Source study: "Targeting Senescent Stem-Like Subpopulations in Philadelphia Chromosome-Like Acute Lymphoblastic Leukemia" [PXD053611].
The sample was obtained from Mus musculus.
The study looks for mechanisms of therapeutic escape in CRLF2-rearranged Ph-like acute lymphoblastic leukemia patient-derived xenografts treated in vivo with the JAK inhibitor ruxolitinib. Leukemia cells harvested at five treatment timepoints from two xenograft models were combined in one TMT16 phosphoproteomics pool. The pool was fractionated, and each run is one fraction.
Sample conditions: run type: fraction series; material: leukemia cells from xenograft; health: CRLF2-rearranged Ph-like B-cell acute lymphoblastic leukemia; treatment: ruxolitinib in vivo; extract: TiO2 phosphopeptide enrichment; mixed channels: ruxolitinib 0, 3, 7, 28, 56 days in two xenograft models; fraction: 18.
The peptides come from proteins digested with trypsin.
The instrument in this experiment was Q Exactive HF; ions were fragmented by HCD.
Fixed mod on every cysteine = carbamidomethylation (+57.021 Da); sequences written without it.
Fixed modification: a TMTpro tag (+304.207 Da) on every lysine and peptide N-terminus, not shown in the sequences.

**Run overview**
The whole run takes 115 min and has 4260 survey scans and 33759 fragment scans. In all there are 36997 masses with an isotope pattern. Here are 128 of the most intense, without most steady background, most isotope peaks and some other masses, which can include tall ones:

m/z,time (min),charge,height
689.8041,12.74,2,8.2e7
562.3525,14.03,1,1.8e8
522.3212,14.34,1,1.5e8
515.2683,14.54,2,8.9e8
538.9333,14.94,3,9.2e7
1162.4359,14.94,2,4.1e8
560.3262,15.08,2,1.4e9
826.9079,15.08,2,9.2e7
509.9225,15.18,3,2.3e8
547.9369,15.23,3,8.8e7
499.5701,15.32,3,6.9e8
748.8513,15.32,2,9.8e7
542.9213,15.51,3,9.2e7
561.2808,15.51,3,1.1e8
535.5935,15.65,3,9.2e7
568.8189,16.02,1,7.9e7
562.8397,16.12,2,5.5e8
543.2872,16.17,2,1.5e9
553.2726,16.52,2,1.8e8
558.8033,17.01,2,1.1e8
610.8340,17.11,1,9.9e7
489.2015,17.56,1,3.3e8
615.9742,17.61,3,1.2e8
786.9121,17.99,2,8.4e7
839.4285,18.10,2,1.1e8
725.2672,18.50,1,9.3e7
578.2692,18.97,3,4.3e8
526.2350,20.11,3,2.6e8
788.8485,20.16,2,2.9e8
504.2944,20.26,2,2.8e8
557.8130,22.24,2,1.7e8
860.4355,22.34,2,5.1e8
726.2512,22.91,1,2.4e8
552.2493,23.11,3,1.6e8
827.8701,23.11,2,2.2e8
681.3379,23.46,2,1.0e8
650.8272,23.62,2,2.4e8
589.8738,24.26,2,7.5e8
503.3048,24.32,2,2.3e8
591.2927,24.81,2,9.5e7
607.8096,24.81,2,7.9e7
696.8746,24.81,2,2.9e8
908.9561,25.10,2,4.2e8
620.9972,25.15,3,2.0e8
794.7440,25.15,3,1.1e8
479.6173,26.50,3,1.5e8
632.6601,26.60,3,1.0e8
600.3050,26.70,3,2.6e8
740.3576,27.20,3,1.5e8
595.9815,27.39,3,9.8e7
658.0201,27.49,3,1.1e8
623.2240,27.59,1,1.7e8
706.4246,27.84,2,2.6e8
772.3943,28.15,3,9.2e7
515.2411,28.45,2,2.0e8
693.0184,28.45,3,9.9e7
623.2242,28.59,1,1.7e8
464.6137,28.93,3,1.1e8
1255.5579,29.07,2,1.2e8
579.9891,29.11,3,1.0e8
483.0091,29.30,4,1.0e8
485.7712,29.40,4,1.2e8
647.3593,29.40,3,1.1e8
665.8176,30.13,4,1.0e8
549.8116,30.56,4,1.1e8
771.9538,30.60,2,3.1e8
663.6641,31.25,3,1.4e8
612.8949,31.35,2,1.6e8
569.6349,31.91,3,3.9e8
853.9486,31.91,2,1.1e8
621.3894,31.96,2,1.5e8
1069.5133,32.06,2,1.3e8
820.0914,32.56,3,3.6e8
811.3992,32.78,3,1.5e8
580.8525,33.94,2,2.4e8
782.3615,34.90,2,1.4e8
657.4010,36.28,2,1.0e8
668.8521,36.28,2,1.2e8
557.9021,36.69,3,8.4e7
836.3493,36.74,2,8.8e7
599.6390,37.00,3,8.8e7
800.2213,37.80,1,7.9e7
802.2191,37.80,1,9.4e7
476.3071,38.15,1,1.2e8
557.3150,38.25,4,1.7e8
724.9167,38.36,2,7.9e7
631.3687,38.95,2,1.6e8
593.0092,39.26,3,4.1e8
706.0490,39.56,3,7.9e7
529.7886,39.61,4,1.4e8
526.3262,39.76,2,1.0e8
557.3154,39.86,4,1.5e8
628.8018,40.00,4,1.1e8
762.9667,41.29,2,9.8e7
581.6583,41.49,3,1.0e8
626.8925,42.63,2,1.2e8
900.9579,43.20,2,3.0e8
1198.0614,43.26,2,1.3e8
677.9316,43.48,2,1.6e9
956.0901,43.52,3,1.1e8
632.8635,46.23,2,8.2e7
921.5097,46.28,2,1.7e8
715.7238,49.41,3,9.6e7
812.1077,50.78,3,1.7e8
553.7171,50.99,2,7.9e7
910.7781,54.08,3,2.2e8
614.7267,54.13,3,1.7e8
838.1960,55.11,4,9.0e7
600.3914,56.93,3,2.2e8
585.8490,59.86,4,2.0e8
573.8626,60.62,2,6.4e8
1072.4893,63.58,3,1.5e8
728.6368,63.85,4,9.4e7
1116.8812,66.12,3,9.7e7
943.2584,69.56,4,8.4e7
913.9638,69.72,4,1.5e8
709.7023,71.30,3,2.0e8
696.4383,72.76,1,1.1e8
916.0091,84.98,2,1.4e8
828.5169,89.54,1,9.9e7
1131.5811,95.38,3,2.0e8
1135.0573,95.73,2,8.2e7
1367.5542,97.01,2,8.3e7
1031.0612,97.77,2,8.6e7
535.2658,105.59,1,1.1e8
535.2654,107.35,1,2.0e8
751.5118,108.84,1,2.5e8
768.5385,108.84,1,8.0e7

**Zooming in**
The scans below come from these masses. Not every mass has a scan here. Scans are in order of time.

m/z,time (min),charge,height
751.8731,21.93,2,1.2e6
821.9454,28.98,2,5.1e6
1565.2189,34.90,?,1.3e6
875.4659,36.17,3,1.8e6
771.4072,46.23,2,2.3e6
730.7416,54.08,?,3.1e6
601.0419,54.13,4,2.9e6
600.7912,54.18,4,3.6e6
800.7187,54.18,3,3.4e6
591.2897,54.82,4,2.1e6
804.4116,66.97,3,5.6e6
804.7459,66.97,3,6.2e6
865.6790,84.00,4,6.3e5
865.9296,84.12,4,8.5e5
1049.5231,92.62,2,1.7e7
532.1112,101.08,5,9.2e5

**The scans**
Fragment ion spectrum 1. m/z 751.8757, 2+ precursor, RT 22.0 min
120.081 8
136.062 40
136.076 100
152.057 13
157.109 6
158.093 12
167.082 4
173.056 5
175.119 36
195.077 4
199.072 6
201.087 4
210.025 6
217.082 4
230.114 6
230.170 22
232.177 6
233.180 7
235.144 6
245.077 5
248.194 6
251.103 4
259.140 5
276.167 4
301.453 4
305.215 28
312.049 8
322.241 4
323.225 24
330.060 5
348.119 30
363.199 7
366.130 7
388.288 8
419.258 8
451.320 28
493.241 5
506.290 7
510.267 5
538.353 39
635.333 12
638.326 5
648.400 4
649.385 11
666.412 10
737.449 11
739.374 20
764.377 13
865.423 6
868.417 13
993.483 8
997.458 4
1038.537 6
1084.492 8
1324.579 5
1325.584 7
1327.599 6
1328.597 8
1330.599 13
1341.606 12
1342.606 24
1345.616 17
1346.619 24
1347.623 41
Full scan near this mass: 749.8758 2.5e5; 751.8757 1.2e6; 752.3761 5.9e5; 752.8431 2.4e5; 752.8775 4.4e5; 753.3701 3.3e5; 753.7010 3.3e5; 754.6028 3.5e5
Possible identities:
1. NSEETQFSTR (confident)
Annotated peaks: 120.081 imm(F), 157.109 y1-H2O, 158.093 y1-NH3, 175.119 y1, 259.140 y2-NH3, 276.167 y2, 305.215 intact tag, 363.199 y3, 419.258 b1, 493.241 y4-NH3, 506.290 b2, 510.267 y4, 635.333 b3, 638.326 y5, 739.374 y6, 764.377 b4, 865.423 b5, 868.417 y7, 993.483 b6, 997.458 y8, 1084.492 y9

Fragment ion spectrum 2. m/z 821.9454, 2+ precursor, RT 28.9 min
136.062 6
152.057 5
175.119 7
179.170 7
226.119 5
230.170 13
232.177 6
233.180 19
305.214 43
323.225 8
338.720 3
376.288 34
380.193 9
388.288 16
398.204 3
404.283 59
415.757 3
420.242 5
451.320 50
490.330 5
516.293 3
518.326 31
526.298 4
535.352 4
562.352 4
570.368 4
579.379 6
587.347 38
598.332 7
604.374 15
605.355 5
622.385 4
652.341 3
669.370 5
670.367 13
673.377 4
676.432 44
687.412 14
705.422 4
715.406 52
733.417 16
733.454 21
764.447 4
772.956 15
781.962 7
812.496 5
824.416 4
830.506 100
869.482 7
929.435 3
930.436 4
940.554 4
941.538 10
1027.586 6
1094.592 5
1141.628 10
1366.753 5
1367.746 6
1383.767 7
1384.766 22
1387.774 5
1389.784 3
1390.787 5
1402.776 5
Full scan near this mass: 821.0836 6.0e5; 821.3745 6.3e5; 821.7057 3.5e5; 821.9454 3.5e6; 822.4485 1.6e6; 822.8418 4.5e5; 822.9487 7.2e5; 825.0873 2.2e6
Possible identities:
1. VNS[Phospho]QPGPQK (confident)
Annotated peaks: 226.119 int(QP), 305.214 intact tag, 376.288 a1, 380.193 int(QPGP), 404.283 b1, 415.757 y5^2, 451.320 y1, 490.330 a2, 518.326 b2, 562.352 y2-NH3, 579.379 y2, 587.347 b3-H3PO4, 676.432 y3, 715.406 b4-H3PO4, 733.454 y4, 772.956 precursor-H3PO4^2, 830.506 y5, 869.482 b6-H3PO4, 941.538 y6-NH3, 1027.586 y7-H3PO4, 1094.592 b8-H3PO4, 1141.628 y8-H3PO4

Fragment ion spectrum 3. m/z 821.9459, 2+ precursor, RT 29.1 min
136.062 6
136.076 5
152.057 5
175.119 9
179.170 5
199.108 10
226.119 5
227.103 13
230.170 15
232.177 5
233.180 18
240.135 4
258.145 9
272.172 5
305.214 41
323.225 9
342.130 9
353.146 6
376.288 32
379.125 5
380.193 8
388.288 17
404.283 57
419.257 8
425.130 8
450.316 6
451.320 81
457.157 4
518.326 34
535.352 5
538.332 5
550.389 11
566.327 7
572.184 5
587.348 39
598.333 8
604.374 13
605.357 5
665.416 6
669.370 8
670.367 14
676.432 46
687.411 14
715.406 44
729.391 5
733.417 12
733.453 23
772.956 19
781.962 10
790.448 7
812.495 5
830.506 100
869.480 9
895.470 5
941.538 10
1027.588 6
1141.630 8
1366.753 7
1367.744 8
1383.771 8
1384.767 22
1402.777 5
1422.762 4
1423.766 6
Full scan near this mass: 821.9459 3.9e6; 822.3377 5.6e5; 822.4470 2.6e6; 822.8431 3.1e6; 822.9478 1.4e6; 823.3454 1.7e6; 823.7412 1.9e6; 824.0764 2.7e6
Same precursor as scan 2 and at about the same time. The peaks in common include that scan's b1, b2, y1, y3, y4 and y5.
Possible identities:
1. VNS[Phospho]QPGPQK (confident)
Annotated peaks: 226.119 int(QP), 305.214 intact tag, 376.288 a1, 380.193 int(QPGP), 404.283 b1, 451.320 y1, 518.326 b2, 587.348 b3-H3PO4, 676.432 y3, 715.406 b4-H3PO4, 733.453 y4, 772.956 precursor-H3PO4^2, 830.506 y5, 869.480 b6-H3PO4, 941.538 y6-NH3, 1027.588 y7-H3PO4, 1141.630 y8-H3PO4

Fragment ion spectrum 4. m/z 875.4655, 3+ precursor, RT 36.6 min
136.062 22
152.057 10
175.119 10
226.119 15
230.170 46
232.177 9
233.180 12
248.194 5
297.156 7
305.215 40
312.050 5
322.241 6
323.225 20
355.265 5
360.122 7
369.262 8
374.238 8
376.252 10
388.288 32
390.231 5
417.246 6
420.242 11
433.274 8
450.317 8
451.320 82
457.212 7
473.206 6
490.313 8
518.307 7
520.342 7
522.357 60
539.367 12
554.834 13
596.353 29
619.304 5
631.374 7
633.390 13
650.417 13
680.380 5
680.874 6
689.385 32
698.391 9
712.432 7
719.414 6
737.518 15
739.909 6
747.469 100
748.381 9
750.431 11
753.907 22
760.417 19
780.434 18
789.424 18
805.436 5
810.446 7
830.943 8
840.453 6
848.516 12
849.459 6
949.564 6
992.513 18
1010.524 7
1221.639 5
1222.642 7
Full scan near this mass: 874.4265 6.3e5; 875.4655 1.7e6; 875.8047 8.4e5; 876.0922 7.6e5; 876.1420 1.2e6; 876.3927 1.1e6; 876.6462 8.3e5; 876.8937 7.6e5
Possible identities:
1. KQNET[Phospho]ADEATTPQAK (confident)
Annotated peaks: 226.119 int(PQ), 297.156 int(PQA), 305.215 intact tag, 369.262 b1^2, 374.238 y4^2, 451.320 y1, 490.313 b3^2, 522.357 y2, 554.834 b4^2, 596.353 b5-H3PO4^2, 633.390 y3-NH3, 650.417 y3, 689.385 b7-H3PO4^2, 737.518 b1, 747.469 y4, 753.907 b8-H3PO4^2, 789.424 b9-H3PO4^2, 848.516 y5, 949.564 y6

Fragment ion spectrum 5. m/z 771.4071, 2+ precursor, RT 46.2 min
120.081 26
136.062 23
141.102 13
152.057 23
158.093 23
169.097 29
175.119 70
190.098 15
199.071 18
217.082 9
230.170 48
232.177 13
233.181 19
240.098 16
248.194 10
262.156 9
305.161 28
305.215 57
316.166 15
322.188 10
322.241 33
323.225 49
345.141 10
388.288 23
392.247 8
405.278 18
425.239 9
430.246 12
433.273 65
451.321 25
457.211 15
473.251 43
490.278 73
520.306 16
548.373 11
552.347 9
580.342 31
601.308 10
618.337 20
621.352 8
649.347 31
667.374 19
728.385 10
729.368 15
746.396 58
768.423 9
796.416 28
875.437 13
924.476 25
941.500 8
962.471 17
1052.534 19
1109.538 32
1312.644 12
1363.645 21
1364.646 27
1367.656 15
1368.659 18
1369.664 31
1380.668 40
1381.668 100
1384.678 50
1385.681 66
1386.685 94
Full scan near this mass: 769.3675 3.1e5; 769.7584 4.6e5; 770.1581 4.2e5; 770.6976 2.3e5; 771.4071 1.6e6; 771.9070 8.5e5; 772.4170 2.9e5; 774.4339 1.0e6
Possible identities:
1. QFSEQQPAFR (confident)
Annotated peaks: 120.081 imm(F), 158.093 y1-NH3, 175.119 y1, 305.161 y2-NH3, 305.215 intact tag, 316.166 int(PAF), 322.188 y2, 345.141 int(SEQ), 405.278 a1, 433.273 b1, 473.251 y4-NH3, 490.278 y4, 552.347 a2, 580.342 b2, 601.308 y5-NH3, 618.337 y5, 667.374 b3, 729.368 y6-NH3, 746.396 y6, 768.423 a4, 796.416 b4, 875.437 y7, 924.476 b5, 962.471 y8, 1052.534 b6, 1109.538 y9

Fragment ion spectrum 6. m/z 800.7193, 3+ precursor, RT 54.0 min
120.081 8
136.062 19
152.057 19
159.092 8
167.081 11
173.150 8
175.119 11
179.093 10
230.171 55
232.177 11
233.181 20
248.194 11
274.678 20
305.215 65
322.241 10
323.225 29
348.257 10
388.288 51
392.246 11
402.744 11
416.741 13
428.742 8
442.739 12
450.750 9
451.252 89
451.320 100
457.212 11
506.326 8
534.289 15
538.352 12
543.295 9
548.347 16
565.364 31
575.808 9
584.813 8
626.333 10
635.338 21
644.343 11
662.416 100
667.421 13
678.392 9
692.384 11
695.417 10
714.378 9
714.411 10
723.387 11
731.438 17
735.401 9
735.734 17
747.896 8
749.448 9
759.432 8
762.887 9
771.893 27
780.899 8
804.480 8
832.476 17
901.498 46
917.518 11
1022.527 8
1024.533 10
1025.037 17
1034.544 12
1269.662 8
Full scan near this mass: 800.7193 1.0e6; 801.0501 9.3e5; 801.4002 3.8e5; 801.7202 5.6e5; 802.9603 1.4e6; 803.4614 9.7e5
Possible identities:
1. SRFHS[Phospho]PSTTWS[Phospho]PNK (probable)
Annotated peaks: 120.081 imm(F), 159.092 imm(W), 274.678 b2^2, 305.215 intact tag, 392.246 b1, 416.741 b4^2, 451.252 b5-H3PO4^2, 451.320 y1, 543.295 b7-H3PO4^2, 548.347 b2, 565.364 y2, 644.343 b9-H3PO4^2, 662.416 y3, 667.421 a3, 678.392 b3-NH3, 695.417 b3, 731.438 y4-H3PO4, 804.480 a4, 832.476 b4, 901.498 b5-H3PO4, 917.518 y5-H3PO4

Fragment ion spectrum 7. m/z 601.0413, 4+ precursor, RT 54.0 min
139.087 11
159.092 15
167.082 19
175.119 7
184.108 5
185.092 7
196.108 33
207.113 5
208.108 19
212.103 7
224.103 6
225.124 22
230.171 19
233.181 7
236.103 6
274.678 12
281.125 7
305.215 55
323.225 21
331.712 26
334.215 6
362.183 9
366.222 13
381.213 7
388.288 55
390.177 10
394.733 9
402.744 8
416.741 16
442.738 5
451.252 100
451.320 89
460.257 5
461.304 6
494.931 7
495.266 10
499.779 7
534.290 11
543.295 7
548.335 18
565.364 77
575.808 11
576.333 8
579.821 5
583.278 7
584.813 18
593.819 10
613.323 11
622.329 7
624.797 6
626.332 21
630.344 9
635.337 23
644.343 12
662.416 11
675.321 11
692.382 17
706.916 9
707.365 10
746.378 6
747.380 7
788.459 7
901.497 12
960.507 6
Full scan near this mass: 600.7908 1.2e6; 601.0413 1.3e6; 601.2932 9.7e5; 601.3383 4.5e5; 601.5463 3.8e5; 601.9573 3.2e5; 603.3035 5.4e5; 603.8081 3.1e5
Possible identities:
1. SRFHS[Phospho]PSTTWS[Phospho]PNK via the M+1 peak (probable)
Annotated peaks: 159.092 imm(W), 167.082 int(PS-H2O), 184.108 int(PN-CO), 185.092 int(PS), 212.103 int(PN), 274.678 b2^2, 305.215 intact tag, 331.712 y3^2, 366.222 y4-H3PO4^2, 416.741 b4^2, 451.252 b5-H3PO4^2, 451.320 y1, 499.779 b6-H3PO4^2, 543.295 b7-H3PO4^2, 548.335 y2-NH3, 565.364 y2, 583.278 b7-H2O^2, 593.819 b8-H3PO4^2, 644.343 b9-H3PO4^2, 662.416 y3, 901.497 b5-H3PO4

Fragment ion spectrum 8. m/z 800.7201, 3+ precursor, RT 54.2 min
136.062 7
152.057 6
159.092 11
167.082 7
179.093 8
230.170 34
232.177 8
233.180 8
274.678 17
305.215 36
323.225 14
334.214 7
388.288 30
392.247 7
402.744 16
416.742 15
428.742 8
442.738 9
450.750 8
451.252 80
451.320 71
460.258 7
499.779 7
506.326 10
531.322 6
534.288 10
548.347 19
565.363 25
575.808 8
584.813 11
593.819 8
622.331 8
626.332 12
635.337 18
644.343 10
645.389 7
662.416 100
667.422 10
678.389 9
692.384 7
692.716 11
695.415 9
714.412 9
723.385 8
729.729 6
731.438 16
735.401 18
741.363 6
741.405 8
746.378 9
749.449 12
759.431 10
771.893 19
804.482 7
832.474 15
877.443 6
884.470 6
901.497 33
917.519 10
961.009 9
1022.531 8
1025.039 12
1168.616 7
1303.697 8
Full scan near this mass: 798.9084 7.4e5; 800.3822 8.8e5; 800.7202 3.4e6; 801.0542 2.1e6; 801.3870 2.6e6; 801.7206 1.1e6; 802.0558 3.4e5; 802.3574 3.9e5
Same precursor as scan 6 and at about the same time. Shared peaks include scan 6's b2, b2^2, b3, b4, b4^2, y1, y2 and y3.
Possible identities:
1. SRFHS[Phospho]PSTTWS[Phospho]PNK (confident)
Annotated peaks: 159.092 imm(W), 274.678 b2^2, 305.215 intact tag, 392.247 b1, 416.742 b4^2, 451.252 b5-H3PO4^2, 451.320 y1, 499.779 b6-H3PO4^2, 531.322 b2-NH3, 548.347 b2, 565.363 y2, 593.819 b8-H3PO4^2, 644.343 b9-H3PO4^2, 645.389 y3-NH3, 662.416 y3, 667.422 a3, 678.389 b3-NH3, 695.415 b3, 731.438 y4-H3PO4, 804.482 a4, 832.474 b4, 901.497 b5-H3PO4, 917.519 y5-H3PO4, 1303.697 y9-H3PO4

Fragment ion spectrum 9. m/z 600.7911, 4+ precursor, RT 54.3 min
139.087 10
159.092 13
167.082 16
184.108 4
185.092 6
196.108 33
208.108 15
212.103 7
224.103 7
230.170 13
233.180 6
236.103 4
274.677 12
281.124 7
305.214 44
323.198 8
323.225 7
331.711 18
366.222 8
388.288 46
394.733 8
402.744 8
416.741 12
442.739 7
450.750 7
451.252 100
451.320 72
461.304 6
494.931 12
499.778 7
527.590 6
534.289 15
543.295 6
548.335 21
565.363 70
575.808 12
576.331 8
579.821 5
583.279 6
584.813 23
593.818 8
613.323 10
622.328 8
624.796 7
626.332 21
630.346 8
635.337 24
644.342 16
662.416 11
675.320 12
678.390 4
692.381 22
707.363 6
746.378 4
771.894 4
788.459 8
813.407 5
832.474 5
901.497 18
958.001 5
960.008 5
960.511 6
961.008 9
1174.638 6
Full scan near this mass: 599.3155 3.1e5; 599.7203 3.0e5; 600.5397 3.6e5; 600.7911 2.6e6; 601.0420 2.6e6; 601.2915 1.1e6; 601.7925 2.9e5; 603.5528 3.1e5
Same neutral mass as scan 6, in a different charge state and at about the same time. The peaks in common include scan 6's b2^2, b4, b4^2, y1, y2 and y3.
Possible identities:
1. SRFHS[Phospho]PSTTWS[Phospho]PNK (confident)
Annotated peaks: 159.092 imm(W), 167.082 int(PS-H2O), 184.108 int(PN-CO), 185.092 int(PS), 212.103 int(PN), 274.677 b2^2, 305.214 intact tag, 323.198 y3-NH3^2, 331.711 y3^2, 366.222 y4-H3PO4^2, 416.741 b4^2, 451.252 b5-H3PO4^2, 451.320 y1, 499.778 b6-H3PO4^2, 543.295 b7-H3PO4^2, 548.335 y2-NH3, 565.363 y2, 583.279 b7-H2O^2, 593.818 b8-H3PO4^2, 644.342 b9-H3PO4^2, 662.416 y3, 678.390 b3-NH3, 832.474 b4, 901.497 b5-H3PO4

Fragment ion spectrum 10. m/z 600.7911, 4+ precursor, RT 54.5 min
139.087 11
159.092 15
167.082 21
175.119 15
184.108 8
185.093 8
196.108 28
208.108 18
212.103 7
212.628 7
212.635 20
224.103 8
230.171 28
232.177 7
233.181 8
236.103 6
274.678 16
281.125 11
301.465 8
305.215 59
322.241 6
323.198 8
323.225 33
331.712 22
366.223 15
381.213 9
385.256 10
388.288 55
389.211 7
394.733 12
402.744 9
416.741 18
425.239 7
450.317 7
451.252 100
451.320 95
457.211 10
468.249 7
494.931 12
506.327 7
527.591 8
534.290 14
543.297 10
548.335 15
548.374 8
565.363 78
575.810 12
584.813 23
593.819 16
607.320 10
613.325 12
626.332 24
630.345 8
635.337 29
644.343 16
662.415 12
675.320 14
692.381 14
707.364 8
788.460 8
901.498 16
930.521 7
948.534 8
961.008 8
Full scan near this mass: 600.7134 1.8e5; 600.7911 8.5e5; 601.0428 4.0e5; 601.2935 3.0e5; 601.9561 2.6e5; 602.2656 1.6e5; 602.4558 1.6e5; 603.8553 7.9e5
The same precursor as scan 9 and at about the same time. The peaks in common include scan 9's b2^2, b4^2, y1, y2, y3 and y3^2.
Possible identities:
1. SRFHS[Phospho]PSTTWS[Phospho]PNK (confident)
Annotated peaks: 159.092 imm(W), 167.082 int(PS-H2O), 184.108 int(PN-CO), 185.093 int(PS), 212.103 int(PN), 274.678 b2^2, 305.215 intact tag, 323.198 y3-NH3^2, 331.712 y3^2, 366.223 y4-H3PO4^2, 416.741 b4^2, 451.252 b5-H3PO4^2, 451.320 y1, 543.297 b7-H3PO4^2, 548.335 y2-NH3, 565.363 y2, 593.819 b8-H3PO4^2, 644.343 b9-H3PO4^2, 662.415 y3, 901.498 b5-H3PO4

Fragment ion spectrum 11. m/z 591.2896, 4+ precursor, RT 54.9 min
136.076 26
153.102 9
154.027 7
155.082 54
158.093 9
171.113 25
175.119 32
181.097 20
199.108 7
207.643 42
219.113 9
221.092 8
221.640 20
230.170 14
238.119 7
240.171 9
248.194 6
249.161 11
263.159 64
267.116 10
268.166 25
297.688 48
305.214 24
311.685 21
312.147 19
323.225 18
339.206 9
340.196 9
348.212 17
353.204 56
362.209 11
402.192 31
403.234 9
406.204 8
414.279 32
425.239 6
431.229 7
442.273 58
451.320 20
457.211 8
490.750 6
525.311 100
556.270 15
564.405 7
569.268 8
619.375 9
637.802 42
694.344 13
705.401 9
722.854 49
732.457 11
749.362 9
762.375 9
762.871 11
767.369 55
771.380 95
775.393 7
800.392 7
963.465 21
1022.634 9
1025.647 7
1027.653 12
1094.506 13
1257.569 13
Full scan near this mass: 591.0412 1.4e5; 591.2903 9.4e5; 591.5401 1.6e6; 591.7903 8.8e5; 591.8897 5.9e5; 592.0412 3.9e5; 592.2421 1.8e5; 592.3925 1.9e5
Possible identities:
1. HT[Phospho]PTPGIYMGRPTYGSSR (confident)
Annotated peaks: 136.076 imm(Y), 155.082 int(PG), 158.093 y1-NH3, 171.113 int(GI), 175.119 y1, 181.097 int(PT-H2O), 199.108 int(PT), 221.092 int(YG), 221.640 b1^2, 263.159 b2-H3PO4^2, 268.166 int(PGI), 305.214 intact tag, 311.685 b3-H3PO4^2, 312.147 b2^2, 362.209 b4-H3PO4^2, 402.192 b4-H2O^2, 406.204 y4, 414.279 a1, 431.229 int(PGIY), 442.273 b1, 490.750 y9^2, 525.311 b2-H3PO4, 556.270 y10^2, 569.268 y5, 637.802 y11^2, 694.344 y12^2, 722.854 y13^2, 749.362 y7-H2O, 762.375 y14-H2O^2, 762.871 y14-NH3^2, 767.369 y7, 771.380 y14^2, 963.465 y9-NH3, 1094.506 b17^2, 1257.569 y11-NH3

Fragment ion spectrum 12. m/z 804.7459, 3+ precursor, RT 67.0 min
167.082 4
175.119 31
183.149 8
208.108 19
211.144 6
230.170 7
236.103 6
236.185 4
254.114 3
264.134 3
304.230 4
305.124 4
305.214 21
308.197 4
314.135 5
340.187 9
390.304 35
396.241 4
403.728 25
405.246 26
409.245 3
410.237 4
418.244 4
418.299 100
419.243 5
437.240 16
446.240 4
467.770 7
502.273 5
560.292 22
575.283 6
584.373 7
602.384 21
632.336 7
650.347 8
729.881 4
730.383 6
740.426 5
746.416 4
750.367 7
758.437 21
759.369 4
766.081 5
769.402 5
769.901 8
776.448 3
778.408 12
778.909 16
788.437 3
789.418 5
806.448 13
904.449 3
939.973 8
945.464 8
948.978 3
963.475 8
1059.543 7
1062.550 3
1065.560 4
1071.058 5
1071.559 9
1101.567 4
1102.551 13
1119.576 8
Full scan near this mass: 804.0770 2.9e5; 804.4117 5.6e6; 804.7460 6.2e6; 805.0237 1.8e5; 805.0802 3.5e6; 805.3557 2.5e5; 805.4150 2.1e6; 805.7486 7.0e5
Possible identities:
1. LPSSS[Phospho]PPLEPTDTSVTSRR via the M+1 peak (likely)
2. LPSS[Phospho]SPPLEPTDTSVTSRR via the M+1 peak (unlikely)
The doubt is over which residue is modified.
Annotated peaks (top candidate): 175.119 y1, 183.149 int(PL-CO), 211.144 int(PL), 305.214 intact tag, 308.197 int(PPL), 314.135 int(PTD), 340.187 int(PLE), 390.304 a1, 403.728 y7^2, 418.299 b1, 437.240 int(PPLE), 502.273 y4-NH3, 560.292 y10^2, 584.373 b3-H2O, 602.384 b3, 729.881 y13^2, 730.383 y13^2 M+1, 758.437 b5-H3PO4, 769.402 y14-H2O^2, 769.901 y14-NH3^2, 778.408 y14^2, 778.909 y14^2 M+1, 788.437 y7-H2O, 789.418 y7-NH3, 806.448 y7, 904.449 y8-NH3, 1101.567 y10-H2O, 1102.551 y10-NH3, 1119.576 y10

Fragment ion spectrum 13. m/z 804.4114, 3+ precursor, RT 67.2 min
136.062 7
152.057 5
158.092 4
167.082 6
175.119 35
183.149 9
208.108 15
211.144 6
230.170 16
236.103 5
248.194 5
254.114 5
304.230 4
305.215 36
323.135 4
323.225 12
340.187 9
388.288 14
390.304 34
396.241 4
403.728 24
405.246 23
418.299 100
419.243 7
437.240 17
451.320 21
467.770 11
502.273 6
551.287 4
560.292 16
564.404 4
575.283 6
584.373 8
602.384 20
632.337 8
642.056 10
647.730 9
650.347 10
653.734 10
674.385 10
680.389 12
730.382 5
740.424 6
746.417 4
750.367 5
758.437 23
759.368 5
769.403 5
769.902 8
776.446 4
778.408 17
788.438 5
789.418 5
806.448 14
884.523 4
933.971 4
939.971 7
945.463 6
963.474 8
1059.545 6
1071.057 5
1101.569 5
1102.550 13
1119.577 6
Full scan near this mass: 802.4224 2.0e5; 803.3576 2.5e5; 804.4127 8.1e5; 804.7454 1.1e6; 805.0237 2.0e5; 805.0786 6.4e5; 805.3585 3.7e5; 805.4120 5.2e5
Possible identities:
1. LPSSS[Phospho]PPLEPTDTSVTSRR (likely)
2. LPSS[Phospho]SPPLEPTDTSVTSRR (unlikely)
The doubt is over which residue is modified.
Annotated peaks (top candidate): 158.092 y1-NH3, 175.119 y1, 183.149 int(PL-CO), 211.144 int(PL), 305.215 intact tag, 340.187 int(PLE), 390.304 a1, 403.728 y7^2, 418.299 b1, 437.240 int(PPLE), 502.273 y4-NH3, 551.287 y10-H2O^2, 560.292 y10^2, 584.373 b3-H2O, 602.384 b3, 758.437 b5-H3PO4, 769.403 y14-H2O^2, 769.902 y14-NH3^2, 778.408 y14^2, 788.438 y7-H2O, 789.418 y7-NH3, 806.448 y7, 1101.569 y10-H2O, 1102.550 y10-NH3, 1119.577 y10

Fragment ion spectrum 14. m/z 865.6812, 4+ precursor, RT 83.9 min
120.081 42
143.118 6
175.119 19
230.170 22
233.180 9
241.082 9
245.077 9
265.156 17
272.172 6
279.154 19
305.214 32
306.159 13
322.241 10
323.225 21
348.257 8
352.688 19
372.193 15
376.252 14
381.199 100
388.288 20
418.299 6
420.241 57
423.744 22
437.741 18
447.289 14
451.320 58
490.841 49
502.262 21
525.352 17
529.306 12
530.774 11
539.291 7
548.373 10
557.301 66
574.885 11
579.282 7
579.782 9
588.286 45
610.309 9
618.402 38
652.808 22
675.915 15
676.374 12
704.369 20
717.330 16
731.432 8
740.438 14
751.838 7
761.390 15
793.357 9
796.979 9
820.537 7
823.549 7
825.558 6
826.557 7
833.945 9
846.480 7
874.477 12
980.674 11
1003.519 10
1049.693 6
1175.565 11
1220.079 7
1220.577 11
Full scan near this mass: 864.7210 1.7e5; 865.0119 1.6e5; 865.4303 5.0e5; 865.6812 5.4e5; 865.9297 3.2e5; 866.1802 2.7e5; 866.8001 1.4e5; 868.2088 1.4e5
Possible identities:
1. DHFGLEGDEESTM[Oxidation]LEDSVS[Phospho]PKK via the M+1 peak (probable)
Annotated peaks: 120.081 imm(F), 245.077 int(DE), 279.154 b2^2, 305.214 intact tag, 352.688 b3^2, 372.193 b4-H2O^2, 381.199 b4^2, 420.241 b1, 437.741 b5^2, 451.320 y1, 490.841 y3^2, 502.262 b6^2, 525.352 y4-H3PO4^2, 529.306 a2, 530.774 b7^2, 539.291 b2-H2O, 557.301 b2, 574.885 y5-H3PO4^2, 579.282 b8-H2O^2, 579.782 b8-H2O^2 M+1, 588.286 b8^2, 618.402 y6-H3PO4^2, 652.808 b9^2, 675.915 y7-H3PO4^2, 676.374 a3, 704.369 b3, 717.330 b10^2, 740.438 y8-H3PO4^2, 751.838 b11-H2O^2, 761.390 b4, 796.979 y9-H3PO4^2, 846.480 a5, 874.477 b5, 980.674 y3, 1003.519 b6, 1049.693 y4-H3PO4, 1175.565 b8, 1220.079 y16-NH3^2, 1220.577 y16-NH3^2 M+1

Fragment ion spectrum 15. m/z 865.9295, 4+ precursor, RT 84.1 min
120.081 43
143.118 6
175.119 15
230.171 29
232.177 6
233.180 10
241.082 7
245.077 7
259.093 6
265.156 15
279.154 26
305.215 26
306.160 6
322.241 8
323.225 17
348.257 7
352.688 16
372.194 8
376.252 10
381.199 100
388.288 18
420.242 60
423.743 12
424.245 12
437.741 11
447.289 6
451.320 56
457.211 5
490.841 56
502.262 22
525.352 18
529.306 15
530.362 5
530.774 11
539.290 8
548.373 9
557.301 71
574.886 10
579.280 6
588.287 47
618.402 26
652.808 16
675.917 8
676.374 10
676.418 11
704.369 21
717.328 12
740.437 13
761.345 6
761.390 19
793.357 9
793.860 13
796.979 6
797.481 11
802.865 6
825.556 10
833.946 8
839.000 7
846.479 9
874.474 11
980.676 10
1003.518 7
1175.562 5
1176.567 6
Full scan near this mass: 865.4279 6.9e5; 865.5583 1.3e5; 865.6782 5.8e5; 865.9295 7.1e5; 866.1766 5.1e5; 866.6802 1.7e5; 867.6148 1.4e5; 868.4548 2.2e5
Possible identities:
1. DHFGLEGDEESTM[Oxidation]LEDSVS[Phospho]PKK via the M+2 peak (confident)
Annotated peaks: 120.081 imm(F), 241.082 int(EE-H2O), 245.077 int(DE), 259.093 int(EE), 279.154 b2^2, 305.215 intact tag, 352.688 b3^2, 372.194 b4-H2O^2, 381.199 b4^2, 420.242 b1, 437.741 b5^2, 451.320 y1, 490.841 y3^2, 502.262 b6^2, 525.352 y4-H3PO4^2, 529.306 a2, 530.362 int(PK), 530.774 b7^2, 539.290 b2-H2O, 557.301 b2, 574.886 y5-H3PO4^2, 579.280 b8-H2O^2, 588.287 b8^2, 618.402 y6-H3PO4^2, 652.808 b9^2, 675.917 y7-H3PO4^2, 676.374 a3, 676.418 y7-H3PO4^2 M+1, 704.369 b3, 717.328 b10^2, 740.437 y8-H3PO4^2, 761.390 b4, 796.979 y9-H3PO4^2, 797.481 y9-H3PO4^2 M+1, 846.479 a5, 874.474 b5, 980.676 y3, 1003.518 b6, 1175.562 b8, 1176.567 b8 M+1

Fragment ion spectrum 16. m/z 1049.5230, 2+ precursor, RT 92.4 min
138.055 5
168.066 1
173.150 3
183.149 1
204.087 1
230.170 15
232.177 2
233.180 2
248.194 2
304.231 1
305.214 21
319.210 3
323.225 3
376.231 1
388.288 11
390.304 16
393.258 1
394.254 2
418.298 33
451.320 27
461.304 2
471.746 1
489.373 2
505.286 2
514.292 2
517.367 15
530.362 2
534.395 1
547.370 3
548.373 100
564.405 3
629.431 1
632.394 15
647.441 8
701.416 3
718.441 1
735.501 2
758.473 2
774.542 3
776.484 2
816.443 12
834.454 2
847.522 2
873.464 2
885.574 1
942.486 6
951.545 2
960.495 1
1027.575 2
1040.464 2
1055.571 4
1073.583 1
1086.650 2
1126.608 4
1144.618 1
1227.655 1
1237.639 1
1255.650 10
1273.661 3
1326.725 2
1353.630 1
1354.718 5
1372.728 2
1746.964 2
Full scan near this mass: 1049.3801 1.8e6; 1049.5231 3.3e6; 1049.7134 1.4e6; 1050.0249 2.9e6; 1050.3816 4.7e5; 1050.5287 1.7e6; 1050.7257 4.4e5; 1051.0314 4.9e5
Possible identities:
1. LVDS[Phospho]DGS[Phospho]LAEVPK (confident)
Annotated peaks: 305.214 intact tag, 390.304 a1, 418.298 b1, 451.320 y1, 489.373 a2, 517.367 b2, 530.362 y2-H2O, 548.373 y2, 629.431 y3-H2O, 632.394 b3, 647.441 y3, 701.416 b4-H3PO4, 758.473 y4-H2O, 776.484 y4, 816.443 b5-H3PO4, 847.522 y5, 873.464 b6-H3PO4, 1040.464 b7-H3PO4, 1086.650 y8-H3PO4, 1353.630 b10-H3PO4

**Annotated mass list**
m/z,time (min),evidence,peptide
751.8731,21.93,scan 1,NSEETQFSTR
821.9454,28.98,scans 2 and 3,VNS[Phospho]QPGPQK
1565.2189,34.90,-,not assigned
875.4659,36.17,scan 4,KQNET[Phospho]ADEATTPQAK
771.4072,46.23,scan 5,QFSEQQPAFR
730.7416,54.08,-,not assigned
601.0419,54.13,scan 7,SRFHS[Phospho]PSTTWS[Phospho]PNK via the M+1 peak
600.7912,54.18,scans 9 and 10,SRFHS[Phospho]PSTTWS[Phospho]PNK
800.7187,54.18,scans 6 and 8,SRFHS[Phospho]PSTTWS[Phospho]PNK
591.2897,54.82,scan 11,HT[Phospho]PTPGIYMGRPTYGSSR
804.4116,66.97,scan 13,LPSSS[Phospho]PPLEPTDTSVTSRR (site uncertain)
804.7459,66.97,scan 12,LPSSS[Phospho]PPLEPTDTSVTSRR via the M+1 peak (site uncertain)
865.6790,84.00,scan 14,DHFGLEGDEESTM[Oxidation]LEDSVS[Phospho]PKK via the M+1 peak
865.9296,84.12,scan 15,DHFGLEGDEESTM[Oxidation]LEDSVS[Phospho]PKK via the M+2 peak
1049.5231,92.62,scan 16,LVDS[Phospho]DGS[Phospho]LAEVPK
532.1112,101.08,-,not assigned